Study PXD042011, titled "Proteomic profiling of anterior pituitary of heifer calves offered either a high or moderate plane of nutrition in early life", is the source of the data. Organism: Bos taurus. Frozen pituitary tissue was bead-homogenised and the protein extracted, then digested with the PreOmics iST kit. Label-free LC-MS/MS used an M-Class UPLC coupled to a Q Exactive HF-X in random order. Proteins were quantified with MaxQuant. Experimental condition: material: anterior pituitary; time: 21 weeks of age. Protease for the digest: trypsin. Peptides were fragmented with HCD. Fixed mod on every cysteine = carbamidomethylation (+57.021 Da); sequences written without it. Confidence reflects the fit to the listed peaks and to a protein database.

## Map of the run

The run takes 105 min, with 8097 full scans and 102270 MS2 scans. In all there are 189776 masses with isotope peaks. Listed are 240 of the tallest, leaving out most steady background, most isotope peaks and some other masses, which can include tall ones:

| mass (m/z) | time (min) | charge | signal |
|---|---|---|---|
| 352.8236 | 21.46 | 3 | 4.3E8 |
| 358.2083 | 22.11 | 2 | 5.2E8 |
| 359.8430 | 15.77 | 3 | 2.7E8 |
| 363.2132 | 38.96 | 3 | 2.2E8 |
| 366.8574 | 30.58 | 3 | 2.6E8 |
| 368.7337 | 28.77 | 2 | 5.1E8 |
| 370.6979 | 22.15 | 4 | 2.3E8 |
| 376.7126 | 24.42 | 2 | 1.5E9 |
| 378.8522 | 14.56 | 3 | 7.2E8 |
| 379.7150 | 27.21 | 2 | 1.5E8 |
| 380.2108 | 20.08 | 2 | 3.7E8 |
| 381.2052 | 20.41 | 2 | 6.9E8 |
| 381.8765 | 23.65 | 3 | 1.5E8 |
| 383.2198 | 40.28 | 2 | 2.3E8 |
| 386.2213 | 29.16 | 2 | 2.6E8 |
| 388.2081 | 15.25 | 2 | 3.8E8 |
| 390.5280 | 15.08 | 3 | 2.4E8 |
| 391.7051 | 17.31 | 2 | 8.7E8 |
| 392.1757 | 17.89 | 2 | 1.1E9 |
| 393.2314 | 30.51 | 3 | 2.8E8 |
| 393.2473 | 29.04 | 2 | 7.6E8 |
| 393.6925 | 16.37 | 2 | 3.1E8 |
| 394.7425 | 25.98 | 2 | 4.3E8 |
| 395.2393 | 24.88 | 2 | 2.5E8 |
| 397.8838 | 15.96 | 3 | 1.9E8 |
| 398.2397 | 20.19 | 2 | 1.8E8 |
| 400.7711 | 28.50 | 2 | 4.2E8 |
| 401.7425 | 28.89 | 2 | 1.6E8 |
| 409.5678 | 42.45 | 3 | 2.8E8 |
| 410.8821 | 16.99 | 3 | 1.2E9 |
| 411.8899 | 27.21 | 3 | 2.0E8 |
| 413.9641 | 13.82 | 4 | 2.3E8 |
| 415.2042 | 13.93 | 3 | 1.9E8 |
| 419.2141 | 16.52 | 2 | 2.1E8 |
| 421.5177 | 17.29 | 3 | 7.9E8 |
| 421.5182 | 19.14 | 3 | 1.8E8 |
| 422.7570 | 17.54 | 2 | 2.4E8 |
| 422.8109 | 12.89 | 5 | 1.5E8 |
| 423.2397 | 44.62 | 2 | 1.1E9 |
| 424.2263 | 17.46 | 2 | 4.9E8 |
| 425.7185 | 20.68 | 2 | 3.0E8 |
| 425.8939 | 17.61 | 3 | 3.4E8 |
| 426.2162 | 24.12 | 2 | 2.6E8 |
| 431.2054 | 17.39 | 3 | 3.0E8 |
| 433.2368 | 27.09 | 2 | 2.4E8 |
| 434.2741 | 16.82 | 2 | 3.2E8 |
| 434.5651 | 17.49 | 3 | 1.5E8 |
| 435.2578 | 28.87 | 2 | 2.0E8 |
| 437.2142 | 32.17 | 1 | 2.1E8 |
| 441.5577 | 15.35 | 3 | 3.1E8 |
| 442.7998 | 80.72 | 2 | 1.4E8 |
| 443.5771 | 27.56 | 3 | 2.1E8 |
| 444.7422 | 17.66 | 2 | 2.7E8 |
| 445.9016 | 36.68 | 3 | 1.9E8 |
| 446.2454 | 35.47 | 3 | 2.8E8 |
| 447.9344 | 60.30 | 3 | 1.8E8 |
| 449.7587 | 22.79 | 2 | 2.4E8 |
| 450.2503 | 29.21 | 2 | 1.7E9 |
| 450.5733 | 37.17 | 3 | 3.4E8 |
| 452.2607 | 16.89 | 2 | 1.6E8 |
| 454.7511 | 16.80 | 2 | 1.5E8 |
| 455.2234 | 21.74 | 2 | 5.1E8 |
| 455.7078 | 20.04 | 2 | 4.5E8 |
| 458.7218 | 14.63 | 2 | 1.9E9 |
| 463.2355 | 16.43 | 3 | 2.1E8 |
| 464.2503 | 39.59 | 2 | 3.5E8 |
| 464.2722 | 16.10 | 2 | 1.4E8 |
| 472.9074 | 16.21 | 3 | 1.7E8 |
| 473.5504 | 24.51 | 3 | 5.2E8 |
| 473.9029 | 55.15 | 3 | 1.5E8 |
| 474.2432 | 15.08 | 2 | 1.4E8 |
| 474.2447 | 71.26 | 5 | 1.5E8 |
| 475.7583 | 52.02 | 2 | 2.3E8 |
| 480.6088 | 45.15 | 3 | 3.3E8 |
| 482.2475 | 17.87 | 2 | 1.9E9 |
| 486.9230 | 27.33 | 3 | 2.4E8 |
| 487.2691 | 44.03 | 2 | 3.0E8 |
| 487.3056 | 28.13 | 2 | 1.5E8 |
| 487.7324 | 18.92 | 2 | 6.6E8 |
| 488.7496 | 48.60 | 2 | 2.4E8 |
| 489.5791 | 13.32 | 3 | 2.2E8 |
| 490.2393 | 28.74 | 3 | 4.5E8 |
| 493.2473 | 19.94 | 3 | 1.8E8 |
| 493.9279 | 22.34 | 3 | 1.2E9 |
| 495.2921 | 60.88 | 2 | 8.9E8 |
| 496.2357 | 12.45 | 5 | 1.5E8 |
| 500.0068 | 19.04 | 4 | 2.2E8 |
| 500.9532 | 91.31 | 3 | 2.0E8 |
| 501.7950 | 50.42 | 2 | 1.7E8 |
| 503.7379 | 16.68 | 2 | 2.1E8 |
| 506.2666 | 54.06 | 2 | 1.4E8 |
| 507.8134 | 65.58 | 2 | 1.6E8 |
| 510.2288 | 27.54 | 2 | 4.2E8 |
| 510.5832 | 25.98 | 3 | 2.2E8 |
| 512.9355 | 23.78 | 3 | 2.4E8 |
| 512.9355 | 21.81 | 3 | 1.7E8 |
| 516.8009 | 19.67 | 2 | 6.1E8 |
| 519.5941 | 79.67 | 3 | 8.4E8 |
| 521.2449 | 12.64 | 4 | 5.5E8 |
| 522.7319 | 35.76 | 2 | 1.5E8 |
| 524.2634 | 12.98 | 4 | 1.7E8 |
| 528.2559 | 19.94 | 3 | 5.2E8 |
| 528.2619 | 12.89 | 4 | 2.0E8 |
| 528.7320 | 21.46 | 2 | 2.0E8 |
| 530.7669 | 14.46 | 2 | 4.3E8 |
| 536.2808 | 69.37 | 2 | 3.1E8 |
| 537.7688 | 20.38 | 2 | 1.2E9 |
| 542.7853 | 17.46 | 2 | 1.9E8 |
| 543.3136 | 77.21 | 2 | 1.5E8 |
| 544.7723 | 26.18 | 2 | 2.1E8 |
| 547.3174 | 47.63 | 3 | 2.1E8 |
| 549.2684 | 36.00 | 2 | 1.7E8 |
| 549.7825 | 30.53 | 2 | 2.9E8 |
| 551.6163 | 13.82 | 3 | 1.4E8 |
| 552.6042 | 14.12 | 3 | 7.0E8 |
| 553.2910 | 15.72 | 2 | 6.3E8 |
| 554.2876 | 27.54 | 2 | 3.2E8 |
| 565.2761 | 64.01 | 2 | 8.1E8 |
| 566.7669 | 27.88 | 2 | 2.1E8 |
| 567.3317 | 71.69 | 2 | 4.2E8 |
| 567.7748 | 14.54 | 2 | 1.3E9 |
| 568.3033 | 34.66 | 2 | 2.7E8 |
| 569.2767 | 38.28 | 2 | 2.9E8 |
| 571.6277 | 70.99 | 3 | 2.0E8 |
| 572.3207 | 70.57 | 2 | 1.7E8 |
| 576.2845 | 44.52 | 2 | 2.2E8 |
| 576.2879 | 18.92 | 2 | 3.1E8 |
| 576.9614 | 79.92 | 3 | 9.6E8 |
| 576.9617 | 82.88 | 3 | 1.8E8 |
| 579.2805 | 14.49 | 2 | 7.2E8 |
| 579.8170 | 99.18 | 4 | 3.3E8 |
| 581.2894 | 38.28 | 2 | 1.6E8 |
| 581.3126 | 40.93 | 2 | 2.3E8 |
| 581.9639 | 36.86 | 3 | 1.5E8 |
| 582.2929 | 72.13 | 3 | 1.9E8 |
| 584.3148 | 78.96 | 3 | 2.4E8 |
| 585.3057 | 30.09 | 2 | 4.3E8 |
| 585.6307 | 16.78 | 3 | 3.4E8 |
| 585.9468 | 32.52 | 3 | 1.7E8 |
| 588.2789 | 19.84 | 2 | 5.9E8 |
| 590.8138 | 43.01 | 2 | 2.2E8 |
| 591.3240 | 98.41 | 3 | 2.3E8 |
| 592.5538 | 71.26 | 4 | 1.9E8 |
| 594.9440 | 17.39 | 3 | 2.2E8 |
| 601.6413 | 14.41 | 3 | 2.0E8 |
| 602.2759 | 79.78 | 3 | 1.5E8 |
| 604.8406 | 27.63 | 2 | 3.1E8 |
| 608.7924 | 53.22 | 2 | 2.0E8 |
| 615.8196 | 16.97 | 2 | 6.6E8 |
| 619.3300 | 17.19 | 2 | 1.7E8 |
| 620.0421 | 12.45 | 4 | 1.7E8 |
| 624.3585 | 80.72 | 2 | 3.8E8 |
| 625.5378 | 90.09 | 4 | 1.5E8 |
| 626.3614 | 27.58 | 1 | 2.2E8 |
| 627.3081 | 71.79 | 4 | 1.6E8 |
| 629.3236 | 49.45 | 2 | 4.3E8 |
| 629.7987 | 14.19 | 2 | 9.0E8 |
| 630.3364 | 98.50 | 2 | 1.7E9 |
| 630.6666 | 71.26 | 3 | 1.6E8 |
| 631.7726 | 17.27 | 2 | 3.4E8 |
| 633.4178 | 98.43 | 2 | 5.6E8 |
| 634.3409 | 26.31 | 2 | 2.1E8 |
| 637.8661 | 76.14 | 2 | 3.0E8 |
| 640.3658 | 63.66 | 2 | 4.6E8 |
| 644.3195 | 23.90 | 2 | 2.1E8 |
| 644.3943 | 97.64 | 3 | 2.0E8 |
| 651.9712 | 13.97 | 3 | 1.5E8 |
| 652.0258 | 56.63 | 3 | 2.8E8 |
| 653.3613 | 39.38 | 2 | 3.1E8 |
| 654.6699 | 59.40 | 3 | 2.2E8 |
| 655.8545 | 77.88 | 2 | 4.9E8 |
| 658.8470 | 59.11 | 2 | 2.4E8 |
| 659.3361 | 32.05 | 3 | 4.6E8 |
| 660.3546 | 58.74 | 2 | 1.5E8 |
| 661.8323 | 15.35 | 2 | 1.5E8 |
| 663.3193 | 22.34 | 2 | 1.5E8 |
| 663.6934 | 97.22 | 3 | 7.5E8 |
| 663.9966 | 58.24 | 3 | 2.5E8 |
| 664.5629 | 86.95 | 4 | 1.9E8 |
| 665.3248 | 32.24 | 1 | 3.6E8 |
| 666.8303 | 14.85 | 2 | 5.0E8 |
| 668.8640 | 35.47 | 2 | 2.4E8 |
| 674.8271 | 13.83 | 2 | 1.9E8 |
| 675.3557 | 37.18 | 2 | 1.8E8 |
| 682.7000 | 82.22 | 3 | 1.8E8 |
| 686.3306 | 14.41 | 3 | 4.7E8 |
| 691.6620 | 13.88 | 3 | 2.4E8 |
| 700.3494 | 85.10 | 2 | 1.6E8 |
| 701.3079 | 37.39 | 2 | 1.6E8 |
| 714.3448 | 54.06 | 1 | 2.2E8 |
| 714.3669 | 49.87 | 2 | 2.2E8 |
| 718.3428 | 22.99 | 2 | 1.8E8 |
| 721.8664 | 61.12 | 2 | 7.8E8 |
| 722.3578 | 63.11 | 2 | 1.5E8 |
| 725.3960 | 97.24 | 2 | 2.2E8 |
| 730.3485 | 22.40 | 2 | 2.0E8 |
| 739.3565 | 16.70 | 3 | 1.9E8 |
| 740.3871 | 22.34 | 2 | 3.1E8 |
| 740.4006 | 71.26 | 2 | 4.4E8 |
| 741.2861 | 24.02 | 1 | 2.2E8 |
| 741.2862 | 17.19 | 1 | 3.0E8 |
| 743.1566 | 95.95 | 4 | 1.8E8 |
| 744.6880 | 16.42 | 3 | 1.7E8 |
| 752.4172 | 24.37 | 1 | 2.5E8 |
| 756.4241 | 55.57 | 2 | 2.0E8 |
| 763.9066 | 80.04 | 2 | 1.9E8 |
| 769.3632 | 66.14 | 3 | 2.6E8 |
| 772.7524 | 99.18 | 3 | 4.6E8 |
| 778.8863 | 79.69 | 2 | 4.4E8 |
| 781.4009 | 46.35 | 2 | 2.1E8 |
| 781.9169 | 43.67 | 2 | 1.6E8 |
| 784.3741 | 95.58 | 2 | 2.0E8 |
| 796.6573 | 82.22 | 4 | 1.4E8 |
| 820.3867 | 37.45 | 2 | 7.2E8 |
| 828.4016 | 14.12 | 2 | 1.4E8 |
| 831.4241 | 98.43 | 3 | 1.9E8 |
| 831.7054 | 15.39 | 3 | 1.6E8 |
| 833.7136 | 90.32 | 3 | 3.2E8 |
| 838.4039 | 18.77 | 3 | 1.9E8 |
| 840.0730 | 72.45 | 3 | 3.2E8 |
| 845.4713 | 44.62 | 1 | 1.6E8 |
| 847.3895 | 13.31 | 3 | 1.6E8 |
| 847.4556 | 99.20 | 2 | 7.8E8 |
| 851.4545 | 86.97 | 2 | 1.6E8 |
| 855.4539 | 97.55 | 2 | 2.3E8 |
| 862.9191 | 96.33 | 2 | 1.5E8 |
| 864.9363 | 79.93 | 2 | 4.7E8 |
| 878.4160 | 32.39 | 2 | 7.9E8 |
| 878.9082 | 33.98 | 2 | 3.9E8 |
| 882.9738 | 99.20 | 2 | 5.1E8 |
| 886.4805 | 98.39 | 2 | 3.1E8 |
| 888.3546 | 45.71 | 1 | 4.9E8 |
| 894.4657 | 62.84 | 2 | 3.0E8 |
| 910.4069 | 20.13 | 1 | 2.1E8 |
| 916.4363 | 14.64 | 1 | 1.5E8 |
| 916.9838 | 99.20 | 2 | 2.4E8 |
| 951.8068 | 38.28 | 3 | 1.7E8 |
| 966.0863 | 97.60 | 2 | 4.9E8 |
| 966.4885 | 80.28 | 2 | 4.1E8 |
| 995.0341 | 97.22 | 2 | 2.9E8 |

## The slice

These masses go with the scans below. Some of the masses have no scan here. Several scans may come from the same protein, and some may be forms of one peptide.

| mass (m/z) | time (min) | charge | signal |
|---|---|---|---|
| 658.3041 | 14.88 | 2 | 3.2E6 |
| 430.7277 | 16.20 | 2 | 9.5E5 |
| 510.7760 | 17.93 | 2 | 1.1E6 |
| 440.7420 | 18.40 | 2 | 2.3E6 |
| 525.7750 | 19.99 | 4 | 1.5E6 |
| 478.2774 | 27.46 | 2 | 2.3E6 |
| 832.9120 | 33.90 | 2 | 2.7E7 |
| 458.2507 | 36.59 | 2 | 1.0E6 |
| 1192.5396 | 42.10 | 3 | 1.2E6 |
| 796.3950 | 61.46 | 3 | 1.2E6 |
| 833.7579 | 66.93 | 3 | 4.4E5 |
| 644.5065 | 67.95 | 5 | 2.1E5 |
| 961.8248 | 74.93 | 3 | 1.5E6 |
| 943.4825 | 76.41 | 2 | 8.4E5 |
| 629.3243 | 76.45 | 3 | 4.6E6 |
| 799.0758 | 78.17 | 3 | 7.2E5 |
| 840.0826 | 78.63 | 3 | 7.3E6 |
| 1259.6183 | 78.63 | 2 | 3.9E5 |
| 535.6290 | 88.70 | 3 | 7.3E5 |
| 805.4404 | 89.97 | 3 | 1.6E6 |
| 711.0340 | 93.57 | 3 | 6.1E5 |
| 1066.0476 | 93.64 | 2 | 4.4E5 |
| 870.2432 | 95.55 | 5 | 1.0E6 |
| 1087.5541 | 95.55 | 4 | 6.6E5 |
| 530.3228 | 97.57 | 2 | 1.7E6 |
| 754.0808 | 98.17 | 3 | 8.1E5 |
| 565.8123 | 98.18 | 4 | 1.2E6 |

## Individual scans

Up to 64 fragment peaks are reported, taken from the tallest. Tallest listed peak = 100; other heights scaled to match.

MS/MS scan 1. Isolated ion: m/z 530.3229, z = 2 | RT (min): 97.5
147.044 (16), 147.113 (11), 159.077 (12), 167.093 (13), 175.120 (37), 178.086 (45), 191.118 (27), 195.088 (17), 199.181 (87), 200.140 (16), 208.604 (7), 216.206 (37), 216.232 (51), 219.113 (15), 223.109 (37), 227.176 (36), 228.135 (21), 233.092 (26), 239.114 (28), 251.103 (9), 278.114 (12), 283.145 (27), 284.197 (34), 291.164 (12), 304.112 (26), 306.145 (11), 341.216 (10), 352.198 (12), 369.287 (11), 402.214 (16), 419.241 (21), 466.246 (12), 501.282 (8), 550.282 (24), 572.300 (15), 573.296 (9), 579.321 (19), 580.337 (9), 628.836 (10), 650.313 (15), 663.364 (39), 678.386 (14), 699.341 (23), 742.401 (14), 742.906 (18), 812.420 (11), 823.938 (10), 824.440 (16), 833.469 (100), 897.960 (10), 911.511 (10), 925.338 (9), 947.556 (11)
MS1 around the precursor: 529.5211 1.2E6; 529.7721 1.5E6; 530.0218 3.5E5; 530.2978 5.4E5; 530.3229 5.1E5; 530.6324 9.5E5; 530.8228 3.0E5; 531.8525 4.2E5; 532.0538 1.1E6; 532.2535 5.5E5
Labelled peaks:
ion	m/z
y1	175.120
y3	419.241
y4	550.282
y5	663.364
y7	833.469
b2	227.176
b3	284.197
y3-NH3	402.214
a2	199.181
Possible identities:
1. LLGLLMPFR | 99%
From: [Pyruvate dehydrogenase [acetyl-transferring]]-phosphatase 1, mitochondrial (PDP1, P35816)

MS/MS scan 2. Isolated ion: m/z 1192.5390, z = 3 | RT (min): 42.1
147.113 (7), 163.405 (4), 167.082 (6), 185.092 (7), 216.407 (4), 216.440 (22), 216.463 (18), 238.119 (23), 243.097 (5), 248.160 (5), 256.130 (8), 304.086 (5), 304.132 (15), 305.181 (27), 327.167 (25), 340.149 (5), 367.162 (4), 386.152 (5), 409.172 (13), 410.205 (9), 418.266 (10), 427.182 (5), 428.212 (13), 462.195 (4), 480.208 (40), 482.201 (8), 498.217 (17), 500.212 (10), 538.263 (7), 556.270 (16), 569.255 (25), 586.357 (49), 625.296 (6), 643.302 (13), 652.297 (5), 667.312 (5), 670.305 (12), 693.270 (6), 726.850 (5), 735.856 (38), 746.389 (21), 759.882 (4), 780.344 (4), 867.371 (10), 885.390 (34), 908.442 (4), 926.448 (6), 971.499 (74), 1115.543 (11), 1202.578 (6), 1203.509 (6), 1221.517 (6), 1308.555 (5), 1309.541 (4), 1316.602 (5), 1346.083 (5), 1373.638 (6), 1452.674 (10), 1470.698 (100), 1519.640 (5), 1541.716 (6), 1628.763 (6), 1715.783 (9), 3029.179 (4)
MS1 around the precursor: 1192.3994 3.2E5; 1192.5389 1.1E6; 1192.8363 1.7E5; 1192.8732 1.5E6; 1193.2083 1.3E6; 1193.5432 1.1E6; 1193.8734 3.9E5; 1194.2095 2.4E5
Labelled peaks:
ion	m/z
y1	147.113
y2	248.160
y3	305.181
y4	418.266
y6	586.357
y7	746.389
y10	971.499
y12	1115.543
y13	1202.578
y15	1316.602
y16	1373.638
y17	1470.698
y17^2	735.856
y18	1541.716
y19	1628.763
y20	1715.783
b2	243.097
b3	340.149
b4	427.182
b5	498.217
b6	569.255
b7	670.305
b9	885.390
y17-H2O	1452.674
y17-H2O^2	726.850
b4-H2O	409.172
b5-H2O	480.208
b7-H2O	652.297
b8-H2O	780.344
b9-H2O	867.371
PS-H2O internal	167.082
PS internal	185.092
PSA-H2O internal	238.119
PSA internal	256.130
PSAA internal	327.167
PSAAT internal	428.212
PSAATQ internal	556.270
Possible identities:
1. (ac)-AEPSAATQSPSVSSSSSGAESSAPGGGSGSPGACPALGTK | 99%
From: Isoform 2 of Reticulon-3 (RTN3, Q08D83-2) (or a close relative)

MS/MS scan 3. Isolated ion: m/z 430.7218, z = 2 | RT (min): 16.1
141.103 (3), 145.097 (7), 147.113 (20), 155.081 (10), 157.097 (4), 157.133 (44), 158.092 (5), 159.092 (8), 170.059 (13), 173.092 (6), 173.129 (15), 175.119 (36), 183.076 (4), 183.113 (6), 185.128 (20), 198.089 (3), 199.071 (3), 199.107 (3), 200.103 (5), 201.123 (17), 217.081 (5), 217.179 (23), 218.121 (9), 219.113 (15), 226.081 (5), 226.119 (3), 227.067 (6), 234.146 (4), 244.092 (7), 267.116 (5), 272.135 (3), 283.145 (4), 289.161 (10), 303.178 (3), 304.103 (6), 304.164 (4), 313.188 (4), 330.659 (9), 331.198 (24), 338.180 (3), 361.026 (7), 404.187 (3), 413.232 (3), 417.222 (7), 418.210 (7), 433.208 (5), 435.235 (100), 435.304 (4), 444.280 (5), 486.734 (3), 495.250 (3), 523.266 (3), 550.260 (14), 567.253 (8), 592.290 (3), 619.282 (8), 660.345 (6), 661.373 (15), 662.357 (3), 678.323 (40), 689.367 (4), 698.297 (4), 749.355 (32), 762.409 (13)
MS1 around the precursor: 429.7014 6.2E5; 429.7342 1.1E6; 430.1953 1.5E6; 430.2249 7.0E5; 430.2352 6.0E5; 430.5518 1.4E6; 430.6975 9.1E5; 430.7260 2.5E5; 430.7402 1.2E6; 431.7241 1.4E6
Labelled peaks:
ion	m/z
y1	175.119
y5^2	330.659
b2	201.123
b3	338.180
b5	523.266
y1-NH3	158.092
b2-H2O	183.113
a2	173.129
Possible identities:
1. LSHNAYR | 50%
From: Uncharacterized protein (A0AAA9TQA0), if the peptide is right

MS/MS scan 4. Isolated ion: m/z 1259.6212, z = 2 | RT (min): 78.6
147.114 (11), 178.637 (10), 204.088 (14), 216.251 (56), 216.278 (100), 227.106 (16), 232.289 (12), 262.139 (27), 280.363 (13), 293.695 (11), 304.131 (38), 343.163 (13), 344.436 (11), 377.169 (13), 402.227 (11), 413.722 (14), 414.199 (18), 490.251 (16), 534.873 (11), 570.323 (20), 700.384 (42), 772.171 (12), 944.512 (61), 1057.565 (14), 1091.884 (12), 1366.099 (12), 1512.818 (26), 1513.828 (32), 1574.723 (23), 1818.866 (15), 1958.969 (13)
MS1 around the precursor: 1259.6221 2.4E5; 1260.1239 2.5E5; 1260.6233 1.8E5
Labelled peaks:
ion	m/z
y1	147.114
y2	262.139
y3	377.169
y4	490.251
y6	700.384
y8	944.512
y13	1512.818
b3	343.163
b4	414.199
b14	1574.723
b16	1818.866
y13+i	1513.828
Possible identities:
1. DINAYNGEEPTEKLPFPIIDDK | 90%
From: Peroxiredoxin-6 (PRDX6, O77834)

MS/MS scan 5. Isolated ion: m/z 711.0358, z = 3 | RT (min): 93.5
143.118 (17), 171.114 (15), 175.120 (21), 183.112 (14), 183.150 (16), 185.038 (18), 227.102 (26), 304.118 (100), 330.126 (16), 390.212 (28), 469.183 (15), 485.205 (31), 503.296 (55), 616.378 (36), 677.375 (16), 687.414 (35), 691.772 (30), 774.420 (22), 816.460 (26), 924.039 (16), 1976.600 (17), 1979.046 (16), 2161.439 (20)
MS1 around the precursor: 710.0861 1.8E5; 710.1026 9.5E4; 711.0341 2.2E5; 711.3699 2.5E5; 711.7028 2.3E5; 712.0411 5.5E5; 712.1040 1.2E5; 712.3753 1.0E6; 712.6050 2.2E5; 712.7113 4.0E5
Labelled peaks:
ion	m/z
y1	175.120
y3	390.212
y4	503.296
y5	616.378
y6	687.414
y7	816.460
Possible identities:
1. INSVSSGLAEEDLEAILQSR | 90%
From: Citramalyl-CoA lyase, mitochondrial (CLYBL, A6QL68)

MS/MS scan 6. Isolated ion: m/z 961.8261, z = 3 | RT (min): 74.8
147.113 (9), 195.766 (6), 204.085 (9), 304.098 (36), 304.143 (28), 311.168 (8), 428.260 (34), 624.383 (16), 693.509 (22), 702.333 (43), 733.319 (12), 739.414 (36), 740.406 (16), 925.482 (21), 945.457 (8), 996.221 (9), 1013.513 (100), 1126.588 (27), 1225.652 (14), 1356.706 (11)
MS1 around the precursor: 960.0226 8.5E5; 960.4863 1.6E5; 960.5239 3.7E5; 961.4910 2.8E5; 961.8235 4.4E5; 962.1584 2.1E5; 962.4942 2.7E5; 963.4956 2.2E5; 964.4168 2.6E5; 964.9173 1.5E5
Labelled peaks:
ion	m/z
y1	147.113
y6	702.333
y9	1013.513
y10	1126.588
y12	1356.706
b4	428.260
b6	624.383
b7	739.414
b8	925.482
b11	1225.652
Possible identities:
1. RVATPVDWKN(deam)GDSVMVLPTIPEEEAK as its M+1 isotope | 90%
From: Peroxiredoxin-6 (PRDX6, O77834)

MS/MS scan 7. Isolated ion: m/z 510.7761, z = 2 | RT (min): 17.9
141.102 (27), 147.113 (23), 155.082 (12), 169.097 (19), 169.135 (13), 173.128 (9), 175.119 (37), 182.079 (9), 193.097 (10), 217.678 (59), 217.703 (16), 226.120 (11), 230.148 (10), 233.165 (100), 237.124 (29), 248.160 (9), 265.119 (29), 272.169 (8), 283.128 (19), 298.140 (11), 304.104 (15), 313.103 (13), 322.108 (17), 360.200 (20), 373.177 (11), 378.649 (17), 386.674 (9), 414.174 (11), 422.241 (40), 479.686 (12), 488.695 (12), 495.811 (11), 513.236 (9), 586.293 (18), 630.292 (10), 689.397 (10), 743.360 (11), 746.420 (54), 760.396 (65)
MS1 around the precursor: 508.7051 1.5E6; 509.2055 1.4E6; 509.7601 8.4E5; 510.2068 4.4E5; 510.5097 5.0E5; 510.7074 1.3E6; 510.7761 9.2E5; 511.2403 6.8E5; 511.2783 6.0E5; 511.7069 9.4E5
Labelled peaks: none made
Possible identities: none found

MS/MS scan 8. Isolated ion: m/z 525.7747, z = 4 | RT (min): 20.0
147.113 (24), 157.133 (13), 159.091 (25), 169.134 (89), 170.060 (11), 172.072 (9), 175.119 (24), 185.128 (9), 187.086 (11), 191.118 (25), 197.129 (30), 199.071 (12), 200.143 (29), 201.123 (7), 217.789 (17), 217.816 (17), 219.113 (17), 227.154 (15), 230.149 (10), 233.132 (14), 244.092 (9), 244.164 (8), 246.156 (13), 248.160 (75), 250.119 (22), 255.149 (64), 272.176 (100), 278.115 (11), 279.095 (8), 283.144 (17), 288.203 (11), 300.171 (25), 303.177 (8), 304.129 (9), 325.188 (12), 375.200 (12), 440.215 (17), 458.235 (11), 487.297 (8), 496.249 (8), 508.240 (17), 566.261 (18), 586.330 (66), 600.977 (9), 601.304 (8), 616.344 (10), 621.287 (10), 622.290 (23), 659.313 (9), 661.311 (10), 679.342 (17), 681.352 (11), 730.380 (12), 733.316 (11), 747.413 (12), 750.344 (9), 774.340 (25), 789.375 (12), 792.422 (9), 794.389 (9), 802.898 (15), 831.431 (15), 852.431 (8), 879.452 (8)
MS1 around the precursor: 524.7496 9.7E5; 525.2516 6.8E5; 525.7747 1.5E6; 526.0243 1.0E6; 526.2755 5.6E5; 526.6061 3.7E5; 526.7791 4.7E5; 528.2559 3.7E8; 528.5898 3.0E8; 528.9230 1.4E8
Labelled peaks:
ion	m/z
y1	147.113
y5	586.330
y12^2	681.352
y14^2	802.898
y15^2	852.431
y16^3	600.977
b2	300.171
y14-NH3^2	794.389
a2	272.176
PVQ internal	325.188
PVQD internal	440.215
immonium W	159.091
Possible identities:
1. WLPVQDSSTEDKKPGERK | 90%
From: Signal peptidase complex subunit 1 (SPCS1, Q3T134)

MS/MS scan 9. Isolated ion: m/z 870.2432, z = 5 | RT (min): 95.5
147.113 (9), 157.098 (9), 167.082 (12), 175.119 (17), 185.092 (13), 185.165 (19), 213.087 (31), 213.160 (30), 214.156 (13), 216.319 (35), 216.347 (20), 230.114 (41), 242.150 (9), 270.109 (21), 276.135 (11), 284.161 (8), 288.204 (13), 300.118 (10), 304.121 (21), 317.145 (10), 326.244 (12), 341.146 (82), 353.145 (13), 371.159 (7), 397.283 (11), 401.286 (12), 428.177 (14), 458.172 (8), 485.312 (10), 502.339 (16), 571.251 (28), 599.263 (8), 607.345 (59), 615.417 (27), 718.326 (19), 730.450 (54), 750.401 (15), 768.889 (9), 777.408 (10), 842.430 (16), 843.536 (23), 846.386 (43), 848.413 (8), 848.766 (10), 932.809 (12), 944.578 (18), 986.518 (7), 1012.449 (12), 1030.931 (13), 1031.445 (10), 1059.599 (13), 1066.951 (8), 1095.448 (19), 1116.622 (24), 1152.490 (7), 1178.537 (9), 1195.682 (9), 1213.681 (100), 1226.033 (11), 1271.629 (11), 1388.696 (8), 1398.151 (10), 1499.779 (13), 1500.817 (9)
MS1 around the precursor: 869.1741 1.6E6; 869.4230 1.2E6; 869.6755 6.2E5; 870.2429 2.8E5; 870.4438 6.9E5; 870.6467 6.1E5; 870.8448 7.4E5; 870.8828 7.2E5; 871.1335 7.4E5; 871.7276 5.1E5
Labelled peaks:
ion	m/z
y1	175.119
y2	288.204
y3	401.286
y4	502.339
y5	615.417
y6	730.450
y7	843.536
y8	944.578
y9	1059.599
y10	1116.622
y11	1213.681
y11^2	607.345
y14^2	777.408
b2	213.160
b3	326.244
b4	397.283
b16^2	986.518
y4-NH3	485.312
y11-H2O	1195.682
y14-NH3^2	768.889
b22-H2O^2	1271.629
b24-H2O^2	1388.696
a2	185.165
SP-CO internal	157.098
SP-H2O internal	167.082
SP internal	185.092
PD internal	213.087
QL-CO internal	214.156
QL internal	242.150
PGD internal	270.109
SPD internal	300.118
PDQ internal	341.146
PGDT internal	371.159
SPDQ internal	428.177
Possible identities:
1. VLLALFCHEPCRPLHQLATDSTFSPDQPGDTLDLTLIR | 90%
From: Transcription intermediary factor 1-beta (TRIM28, E1BJG5)

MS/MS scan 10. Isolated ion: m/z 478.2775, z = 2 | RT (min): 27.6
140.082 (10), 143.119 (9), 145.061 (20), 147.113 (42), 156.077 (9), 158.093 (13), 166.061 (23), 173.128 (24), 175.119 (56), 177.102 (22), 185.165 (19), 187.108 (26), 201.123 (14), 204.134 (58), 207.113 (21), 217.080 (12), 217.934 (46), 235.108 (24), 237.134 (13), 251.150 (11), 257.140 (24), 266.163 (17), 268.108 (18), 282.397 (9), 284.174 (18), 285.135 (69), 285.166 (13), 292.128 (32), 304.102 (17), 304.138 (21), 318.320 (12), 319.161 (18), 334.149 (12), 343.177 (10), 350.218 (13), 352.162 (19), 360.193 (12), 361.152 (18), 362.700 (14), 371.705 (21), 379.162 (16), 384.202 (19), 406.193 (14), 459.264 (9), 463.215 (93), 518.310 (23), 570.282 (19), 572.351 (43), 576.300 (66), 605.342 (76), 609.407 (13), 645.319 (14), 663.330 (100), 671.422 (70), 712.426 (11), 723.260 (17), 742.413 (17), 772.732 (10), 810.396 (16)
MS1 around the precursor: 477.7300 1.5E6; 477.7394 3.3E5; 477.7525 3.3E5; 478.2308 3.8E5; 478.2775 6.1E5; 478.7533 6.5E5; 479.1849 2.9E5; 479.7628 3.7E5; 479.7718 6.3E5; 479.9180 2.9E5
Labelled peaks:
ion	m/z
y1	175.119
y3	360.193
y4	459.264
y5	572.351
y6	671.422
b2	285.135
b3	384.202
y1-NH3	158.093
y3-NH3	343.177
a2	257.140
HVL internal	350.218
Possible identities:
1. FHVLVANR | 99%
From: Target of myb1 like 2 membrane trafficking protein (TOM1L2, A0AAA9SAI1)
Apparently also in the isolation window: SGFSLGSDGK (2+, m/z 477.73): b2 145.061, y1 147.113, y2 204.134, b3 292.128, y3 319.161, b4 379.162, y4 406.193, y5 463.215, y6 576.300, y7 663.330, y8 810.396

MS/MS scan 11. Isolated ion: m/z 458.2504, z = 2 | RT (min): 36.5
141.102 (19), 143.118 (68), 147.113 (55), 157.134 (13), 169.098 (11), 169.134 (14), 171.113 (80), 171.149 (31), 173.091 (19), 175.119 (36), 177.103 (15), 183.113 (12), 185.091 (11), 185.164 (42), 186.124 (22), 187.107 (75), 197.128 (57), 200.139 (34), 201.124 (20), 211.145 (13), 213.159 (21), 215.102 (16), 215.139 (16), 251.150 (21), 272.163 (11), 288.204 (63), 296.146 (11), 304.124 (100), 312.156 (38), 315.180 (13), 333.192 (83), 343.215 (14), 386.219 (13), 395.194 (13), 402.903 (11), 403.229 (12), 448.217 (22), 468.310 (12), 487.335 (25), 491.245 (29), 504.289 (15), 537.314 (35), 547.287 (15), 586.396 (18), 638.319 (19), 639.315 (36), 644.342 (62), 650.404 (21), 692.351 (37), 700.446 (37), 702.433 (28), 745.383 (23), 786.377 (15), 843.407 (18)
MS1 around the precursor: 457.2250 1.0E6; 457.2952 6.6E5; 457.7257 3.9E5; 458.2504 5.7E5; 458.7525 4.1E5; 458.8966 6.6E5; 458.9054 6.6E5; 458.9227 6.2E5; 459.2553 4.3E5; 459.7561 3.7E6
Labelled peaks:
ion	m/z
y1	147.113
y2	333.192
y3	448.217
y4	547.287
y5	644.342
y6	745.383
b2	171.113
b3	272.163
y2-H2O	315.180
a2	143.118
PVD internal	312.156
Possible identities:
1. VATPVDWK | 99%
From: Peroxiredoxin-6 (PRDX6, O77834)

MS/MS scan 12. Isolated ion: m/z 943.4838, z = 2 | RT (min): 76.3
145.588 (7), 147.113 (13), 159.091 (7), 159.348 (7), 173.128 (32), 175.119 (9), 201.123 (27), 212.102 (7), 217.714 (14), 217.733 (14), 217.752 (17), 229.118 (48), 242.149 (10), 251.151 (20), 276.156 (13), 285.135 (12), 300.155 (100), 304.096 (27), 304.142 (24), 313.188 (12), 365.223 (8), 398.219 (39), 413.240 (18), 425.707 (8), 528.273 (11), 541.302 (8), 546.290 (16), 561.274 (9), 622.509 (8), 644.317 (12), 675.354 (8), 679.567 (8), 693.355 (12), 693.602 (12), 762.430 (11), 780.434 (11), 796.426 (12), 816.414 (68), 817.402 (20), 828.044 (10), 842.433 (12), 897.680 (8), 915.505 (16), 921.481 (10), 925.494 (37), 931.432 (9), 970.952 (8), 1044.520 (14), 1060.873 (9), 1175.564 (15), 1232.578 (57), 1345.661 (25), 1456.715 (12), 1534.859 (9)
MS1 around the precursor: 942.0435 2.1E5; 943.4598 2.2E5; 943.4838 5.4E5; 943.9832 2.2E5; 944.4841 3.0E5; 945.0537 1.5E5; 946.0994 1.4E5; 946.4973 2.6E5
Labelled peaks:
ion	m/z
y1	147.113
y2	276.156
y7	816.414
y8	931.432
y9	1044.520
y10	1175.564
y11	1232.578
y12	1345.661
b2	229.118
b3	300.155
b4	413.240
b5	541.302
b8	842.433
y13-NH3	1456.715
a2	201.123
IQ internal	242.149
AIQ internal	313.188
Possible identities:
1. DLAIQLGMLDPAEKDEK | 99%
From: Peroxiredoxin-6 (PRDX6, O77834)

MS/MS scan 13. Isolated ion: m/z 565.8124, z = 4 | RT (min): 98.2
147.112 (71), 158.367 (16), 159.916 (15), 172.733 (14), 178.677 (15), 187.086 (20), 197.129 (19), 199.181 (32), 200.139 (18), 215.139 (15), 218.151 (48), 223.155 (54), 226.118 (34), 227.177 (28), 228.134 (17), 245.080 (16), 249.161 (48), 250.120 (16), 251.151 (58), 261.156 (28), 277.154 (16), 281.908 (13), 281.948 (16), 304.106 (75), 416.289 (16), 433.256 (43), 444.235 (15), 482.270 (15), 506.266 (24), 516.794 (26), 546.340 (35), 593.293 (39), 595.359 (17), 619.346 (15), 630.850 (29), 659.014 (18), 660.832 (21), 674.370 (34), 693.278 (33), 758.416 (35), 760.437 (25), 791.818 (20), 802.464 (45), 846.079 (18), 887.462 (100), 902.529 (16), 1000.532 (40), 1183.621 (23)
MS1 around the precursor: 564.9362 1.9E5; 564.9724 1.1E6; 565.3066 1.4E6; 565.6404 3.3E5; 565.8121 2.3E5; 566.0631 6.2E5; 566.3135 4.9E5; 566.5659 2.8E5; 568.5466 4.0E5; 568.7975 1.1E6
Labelled peaks:
ion	m/z
y1	147.112
y2	218.151
y4	416.289
y6	674.370
y7	802.464
y9^2	516.794
y11^2	630.850
b2	277.154
b3	433.256
b4	546.340
b6	758.416
b7	887.462
b7^2	444.235
b8	1000.532
y2-H2O	200.139
a2	249.161
II-CO internal	199.181
II internal	227.177
RIPD internal	482.270
Possible identities:
1. YLRIPDEIIDMVKEEVVAK | 99%
From: U6 snRNA-associated Sm-like protein LSm4 (LSM4, Q3ZBK6)

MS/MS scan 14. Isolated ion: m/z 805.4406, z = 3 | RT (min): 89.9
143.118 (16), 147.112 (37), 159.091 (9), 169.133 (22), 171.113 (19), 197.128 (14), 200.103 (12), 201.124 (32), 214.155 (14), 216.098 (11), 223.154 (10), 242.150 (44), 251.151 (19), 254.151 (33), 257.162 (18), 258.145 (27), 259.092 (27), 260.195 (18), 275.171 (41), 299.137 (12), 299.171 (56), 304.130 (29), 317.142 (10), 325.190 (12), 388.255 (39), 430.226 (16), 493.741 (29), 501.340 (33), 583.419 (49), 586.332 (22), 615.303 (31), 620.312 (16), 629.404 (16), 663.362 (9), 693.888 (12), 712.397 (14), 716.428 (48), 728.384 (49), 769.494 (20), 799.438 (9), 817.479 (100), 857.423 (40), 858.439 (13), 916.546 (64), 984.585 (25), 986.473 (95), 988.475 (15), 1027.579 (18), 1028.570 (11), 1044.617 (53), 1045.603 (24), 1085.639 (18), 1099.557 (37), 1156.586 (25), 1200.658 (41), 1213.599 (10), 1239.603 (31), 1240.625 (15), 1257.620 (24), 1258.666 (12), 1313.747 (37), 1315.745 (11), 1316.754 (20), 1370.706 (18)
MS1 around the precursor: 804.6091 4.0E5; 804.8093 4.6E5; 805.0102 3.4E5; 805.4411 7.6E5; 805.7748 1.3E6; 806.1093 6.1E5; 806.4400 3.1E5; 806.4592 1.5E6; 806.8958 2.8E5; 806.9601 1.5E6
Labelled peaks:
ion	m/z
y1	147.112
y2	275.171
y3	388.255
y4	501.340
y5	629.404
y6	716.428
y7	817.479
y8	916.546
y9	1044.617
y12	1315.745
b2	317.142
b3	430.226
b5	615.303
b6	728.384
b7	857.423
b8	986.473
b8^2	493.741
b9	1099.557
b10	1156.586
b11	1257.620
b12	1370.706
y2-H2O	257.162
y2-NH3	258.145
y9-NH3	1027.579
b11-H2O	1239.603
b11-H2O^2	620.312
precursor-H2O^3	799.438
LG-CO internal	143.118
LG internal	171.113
VT internal	201.124
LQ-CO internal	214.155
SQ internal	216.098
LQ internal	242.150
EE internal	259.092
LNA internal	299.171
Possible identities:
1. RCLNALEELGTLQVTSQILQK | 99%
From: Hepatoma-derived growth factor-related protein 2 (HDGFL2, F1MT65)

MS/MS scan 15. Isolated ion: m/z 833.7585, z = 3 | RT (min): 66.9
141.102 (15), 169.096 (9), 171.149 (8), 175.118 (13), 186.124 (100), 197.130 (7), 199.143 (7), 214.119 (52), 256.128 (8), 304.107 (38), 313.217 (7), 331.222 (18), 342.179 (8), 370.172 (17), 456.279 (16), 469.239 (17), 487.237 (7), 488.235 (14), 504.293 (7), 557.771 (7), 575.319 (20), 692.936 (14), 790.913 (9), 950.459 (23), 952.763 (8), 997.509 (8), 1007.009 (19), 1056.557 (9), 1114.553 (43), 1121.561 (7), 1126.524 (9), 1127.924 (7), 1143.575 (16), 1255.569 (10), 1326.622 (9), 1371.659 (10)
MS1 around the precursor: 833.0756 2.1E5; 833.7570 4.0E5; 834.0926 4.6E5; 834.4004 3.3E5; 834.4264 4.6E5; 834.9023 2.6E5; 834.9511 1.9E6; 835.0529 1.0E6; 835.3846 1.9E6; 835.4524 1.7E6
Labelled peaks:
ion	m/z
y1	175.118
y2	331.222
y14^2	790.913
y17^2	950.459
y18^2	1007.009
y19^2	1056.557
y21^2	1143.575
b2	214.119
y10-NH3	1121.561
b4-H2O	370.172
b5-H2O	469.239
a2	186.124
PA-CO internal	141.102
PA internal	169.096
Possible identities:
1. NVSSVLGFDSNQLPANAPIEDRR | 90%
From: [Pyruvate dehydrogenase [acetyl-transferring]]-phosphatase 1, mitochondrial (PDP1, P35816)

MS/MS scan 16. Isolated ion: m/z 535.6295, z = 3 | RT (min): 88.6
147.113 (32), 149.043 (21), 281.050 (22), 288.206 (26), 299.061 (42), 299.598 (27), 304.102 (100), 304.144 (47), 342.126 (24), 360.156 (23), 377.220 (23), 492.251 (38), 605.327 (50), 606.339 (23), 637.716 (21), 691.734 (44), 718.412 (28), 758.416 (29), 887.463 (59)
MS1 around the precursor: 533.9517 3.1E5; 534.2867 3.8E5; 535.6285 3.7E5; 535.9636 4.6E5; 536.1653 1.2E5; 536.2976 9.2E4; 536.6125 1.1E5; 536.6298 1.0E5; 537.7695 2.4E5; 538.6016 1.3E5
Compared with scan 13, the neutral mass is about 655.35 Da lighter. Recurring here: that scan's b6, b7 and y1.
Labelled peaks:
ion	m/z
y1	147.113
y3	377.220
y4	492.251
y5	605.327
y6	718.412
b6	758.416
b7	887.463
PDE internal	342.126
IDM internal	360.156
Possible identities:
1. YLRIPDEIIDMVK | 99%
From: U6 snRNA-associated Sm-like protein LSm4 (LSM4, Q3ZBK6)

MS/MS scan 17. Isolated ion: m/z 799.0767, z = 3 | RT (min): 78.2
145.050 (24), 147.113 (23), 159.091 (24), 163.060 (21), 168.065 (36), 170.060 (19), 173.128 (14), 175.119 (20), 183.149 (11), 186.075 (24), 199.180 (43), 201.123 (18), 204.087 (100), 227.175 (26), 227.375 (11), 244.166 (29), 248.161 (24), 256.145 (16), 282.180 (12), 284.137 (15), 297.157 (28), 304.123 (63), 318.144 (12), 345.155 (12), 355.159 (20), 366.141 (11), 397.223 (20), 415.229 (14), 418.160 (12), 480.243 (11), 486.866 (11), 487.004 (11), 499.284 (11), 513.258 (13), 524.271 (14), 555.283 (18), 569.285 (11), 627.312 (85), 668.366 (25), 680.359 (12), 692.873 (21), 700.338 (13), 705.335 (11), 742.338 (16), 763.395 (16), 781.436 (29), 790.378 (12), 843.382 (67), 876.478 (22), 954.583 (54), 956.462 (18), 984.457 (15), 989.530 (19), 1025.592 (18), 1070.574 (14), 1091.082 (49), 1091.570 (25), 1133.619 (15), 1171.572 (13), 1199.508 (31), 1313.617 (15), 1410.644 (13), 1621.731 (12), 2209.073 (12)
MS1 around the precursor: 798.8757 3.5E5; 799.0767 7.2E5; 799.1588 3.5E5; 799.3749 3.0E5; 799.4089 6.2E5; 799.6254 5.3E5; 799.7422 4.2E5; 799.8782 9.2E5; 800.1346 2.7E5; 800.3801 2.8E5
Labelled peaks:
ion	m/z
y1	147.113
y2	244.166
y4	415.229
y6	627.312
y7	742.338
y8	843.382
y9	956.462
y12	1171.572
b2	227.175
b6	668.366
b7	781.436
y19-NH3^2	984.457
a2	199.180
LPA internal	282.180
PAQ internal	297.157
PEQ internal	355.159
Possible identities:
1. LISPEQLPAQFGGTLTDPDGNPK | 99%
From: SEC14 like lipid binding 3 (SEC14L3, E1B8H8)

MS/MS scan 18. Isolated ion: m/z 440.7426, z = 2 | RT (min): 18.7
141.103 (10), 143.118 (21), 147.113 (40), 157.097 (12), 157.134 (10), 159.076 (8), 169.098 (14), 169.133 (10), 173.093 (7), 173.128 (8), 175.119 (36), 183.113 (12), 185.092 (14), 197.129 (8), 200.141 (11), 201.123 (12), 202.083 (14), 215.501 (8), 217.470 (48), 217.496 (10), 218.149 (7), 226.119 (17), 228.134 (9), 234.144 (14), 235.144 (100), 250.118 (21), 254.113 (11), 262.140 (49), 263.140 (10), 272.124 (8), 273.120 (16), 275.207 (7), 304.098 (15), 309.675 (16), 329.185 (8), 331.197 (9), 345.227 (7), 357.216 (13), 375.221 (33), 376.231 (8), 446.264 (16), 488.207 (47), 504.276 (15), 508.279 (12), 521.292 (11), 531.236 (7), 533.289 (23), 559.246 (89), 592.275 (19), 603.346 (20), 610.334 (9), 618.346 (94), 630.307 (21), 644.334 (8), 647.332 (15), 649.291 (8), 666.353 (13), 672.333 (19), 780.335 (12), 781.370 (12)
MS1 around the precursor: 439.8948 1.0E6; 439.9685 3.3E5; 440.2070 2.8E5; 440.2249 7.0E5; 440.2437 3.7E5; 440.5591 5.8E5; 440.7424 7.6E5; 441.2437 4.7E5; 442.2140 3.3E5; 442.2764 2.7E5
Labelled peaks: none made
Possible identities: not identified

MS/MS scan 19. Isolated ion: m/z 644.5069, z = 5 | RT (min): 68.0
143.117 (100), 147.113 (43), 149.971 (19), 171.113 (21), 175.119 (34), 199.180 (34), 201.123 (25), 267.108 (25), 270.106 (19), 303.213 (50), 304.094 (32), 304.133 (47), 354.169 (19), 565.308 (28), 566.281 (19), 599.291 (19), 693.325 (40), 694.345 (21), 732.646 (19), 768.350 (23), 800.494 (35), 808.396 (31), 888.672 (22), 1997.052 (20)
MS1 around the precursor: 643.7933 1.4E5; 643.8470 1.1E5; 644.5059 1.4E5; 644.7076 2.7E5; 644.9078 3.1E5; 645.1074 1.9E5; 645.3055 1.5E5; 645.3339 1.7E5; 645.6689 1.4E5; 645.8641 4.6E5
Labelled peaks: none made
Possible identities: unidentified

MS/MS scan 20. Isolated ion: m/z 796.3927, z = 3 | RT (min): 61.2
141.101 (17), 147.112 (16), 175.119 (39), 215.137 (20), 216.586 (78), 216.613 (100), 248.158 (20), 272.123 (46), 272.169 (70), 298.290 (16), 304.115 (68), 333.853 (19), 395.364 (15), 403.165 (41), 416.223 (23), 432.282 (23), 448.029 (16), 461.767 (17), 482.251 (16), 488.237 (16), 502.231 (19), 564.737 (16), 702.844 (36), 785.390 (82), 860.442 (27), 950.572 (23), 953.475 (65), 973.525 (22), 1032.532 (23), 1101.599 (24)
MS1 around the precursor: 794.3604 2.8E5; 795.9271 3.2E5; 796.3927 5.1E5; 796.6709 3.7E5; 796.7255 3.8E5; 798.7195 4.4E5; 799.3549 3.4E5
Labelled peaks:
ion	m/z
y1	175.119
y4	416.223
y8	785.390
y10	953.475
y15^2	702.844
b3	272.123
b4	403.165
b5	502.231
Possible identities:
1. AAEMVPSLPSPPADAPAPASNPSGR | 90%
From: Target of myb1 like 2 membrane trafficking protein (TOM1L2, A0AAA9SAI1)

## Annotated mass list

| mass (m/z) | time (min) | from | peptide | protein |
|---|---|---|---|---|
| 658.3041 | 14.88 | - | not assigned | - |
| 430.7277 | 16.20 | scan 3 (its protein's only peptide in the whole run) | LSHNAYR (uncertain) | Uncharacterized protein (A0AAA9TQA0), if the peptide is right (rests on one peptide) |
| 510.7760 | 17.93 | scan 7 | not assigned | - |
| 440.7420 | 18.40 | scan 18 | not assigned | - |
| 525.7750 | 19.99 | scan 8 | WLPVQDSSTEDKKPGERK | SPCS1 |
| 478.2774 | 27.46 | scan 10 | FHVLVANR | TOM1L2 |
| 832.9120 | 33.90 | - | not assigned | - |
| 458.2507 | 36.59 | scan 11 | VATPVDWK | PRDX6 |
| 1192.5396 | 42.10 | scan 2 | (ac)-AEPSAATQSPSVSSSSSGAESSAPGGGSGSPGACPALGTK | RTN3 (or a close relative) |
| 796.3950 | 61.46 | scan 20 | AAEMVPSLPSPPADAPAPASNPSGR | TOM1L2 |
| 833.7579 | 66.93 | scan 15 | NVSSVLGFDSNQLPANAPIEDRR | PDP1 |
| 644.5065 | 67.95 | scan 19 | not assigned | - |
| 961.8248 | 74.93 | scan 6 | RVATPVDWKN(deam)GDSVMVLPTIPEEEAK as its M+1 isotope | PRDX6 |
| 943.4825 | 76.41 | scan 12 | DLAIQLGMLDPAEKDEK | PRDX6 |
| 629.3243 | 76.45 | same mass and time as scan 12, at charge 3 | DLAIQLGMLDPAEKDEK | PRDX6 |
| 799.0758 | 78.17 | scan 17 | LISPEQLPAQFGGTLTDPDGNPK | SEC14L3 |
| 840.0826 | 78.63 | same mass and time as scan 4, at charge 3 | DINAYNGEEPTEKLPFPIIDDK | PRDX6 |
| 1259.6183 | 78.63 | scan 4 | DINAYNGEEPTEKLPFPIIDDK | PRDX6 |
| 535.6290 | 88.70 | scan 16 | YLRIPDEIIDMVK | LSM4 |
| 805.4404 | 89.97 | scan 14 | RCLNALEELGTLQVTSQILQK | HDGFL2 |
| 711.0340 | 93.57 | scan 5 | INSVSSGLAEEDLEAILQSR | CLYBL |
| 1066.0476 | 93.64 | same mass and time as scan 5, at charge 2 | INSVSSGLAEEDLEAILQSR | CLYBL |
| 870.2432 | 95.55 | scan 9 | VLLALFCHEPCRPLHQLATDSTFSPDQPGDTLDLTLIR | TRIM28 |
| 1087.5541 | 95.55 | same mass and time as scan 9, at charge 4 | VLLALFCHEPCRPLHQLATDSTFSPDQPGDTLDLTLIR | TRIM28 |
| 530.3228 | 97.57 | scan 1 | LLGLLMPFR | PDP1 |
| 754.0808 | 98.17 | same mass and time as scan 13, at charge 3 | YLRIPDEIIDMVKEEVVAK | LSM4 |
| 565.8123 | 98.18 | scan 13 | YLRIPDEIIDMVKEEVVAK | LSM4 |

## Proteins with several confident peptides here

- Scans 1 and 15: 2 peptides of [Pyruvate dehydrogenase [acetyl-transferring]]-phosphatase 1, mitochondrial (PDP1, P35816). These scans cover residues 105-127 and 343-351 of its 538 residues.
- Scans 4, 6, 11 and 12: 4 peptides of Peroxiredoxin-6 (PRDX6, O77834). These scans cover residues 85-106, 109-125 and 174-199 of its 224 residues.
- Scans 10 and 20: 2 peptides of Target of myb1 like 2 membrane trafficking protein (TOM1L2, A0AAA9SAI1). These scans cover residues 118-125 and 534-558 of its 571 residues.
- Scans 13 and 16: 2 peptides of U6 snRNA-associated Sm-like protein LSm4 (LSM4, Q3ZBK6). These scans cover residues 68-86 of its 139 residues.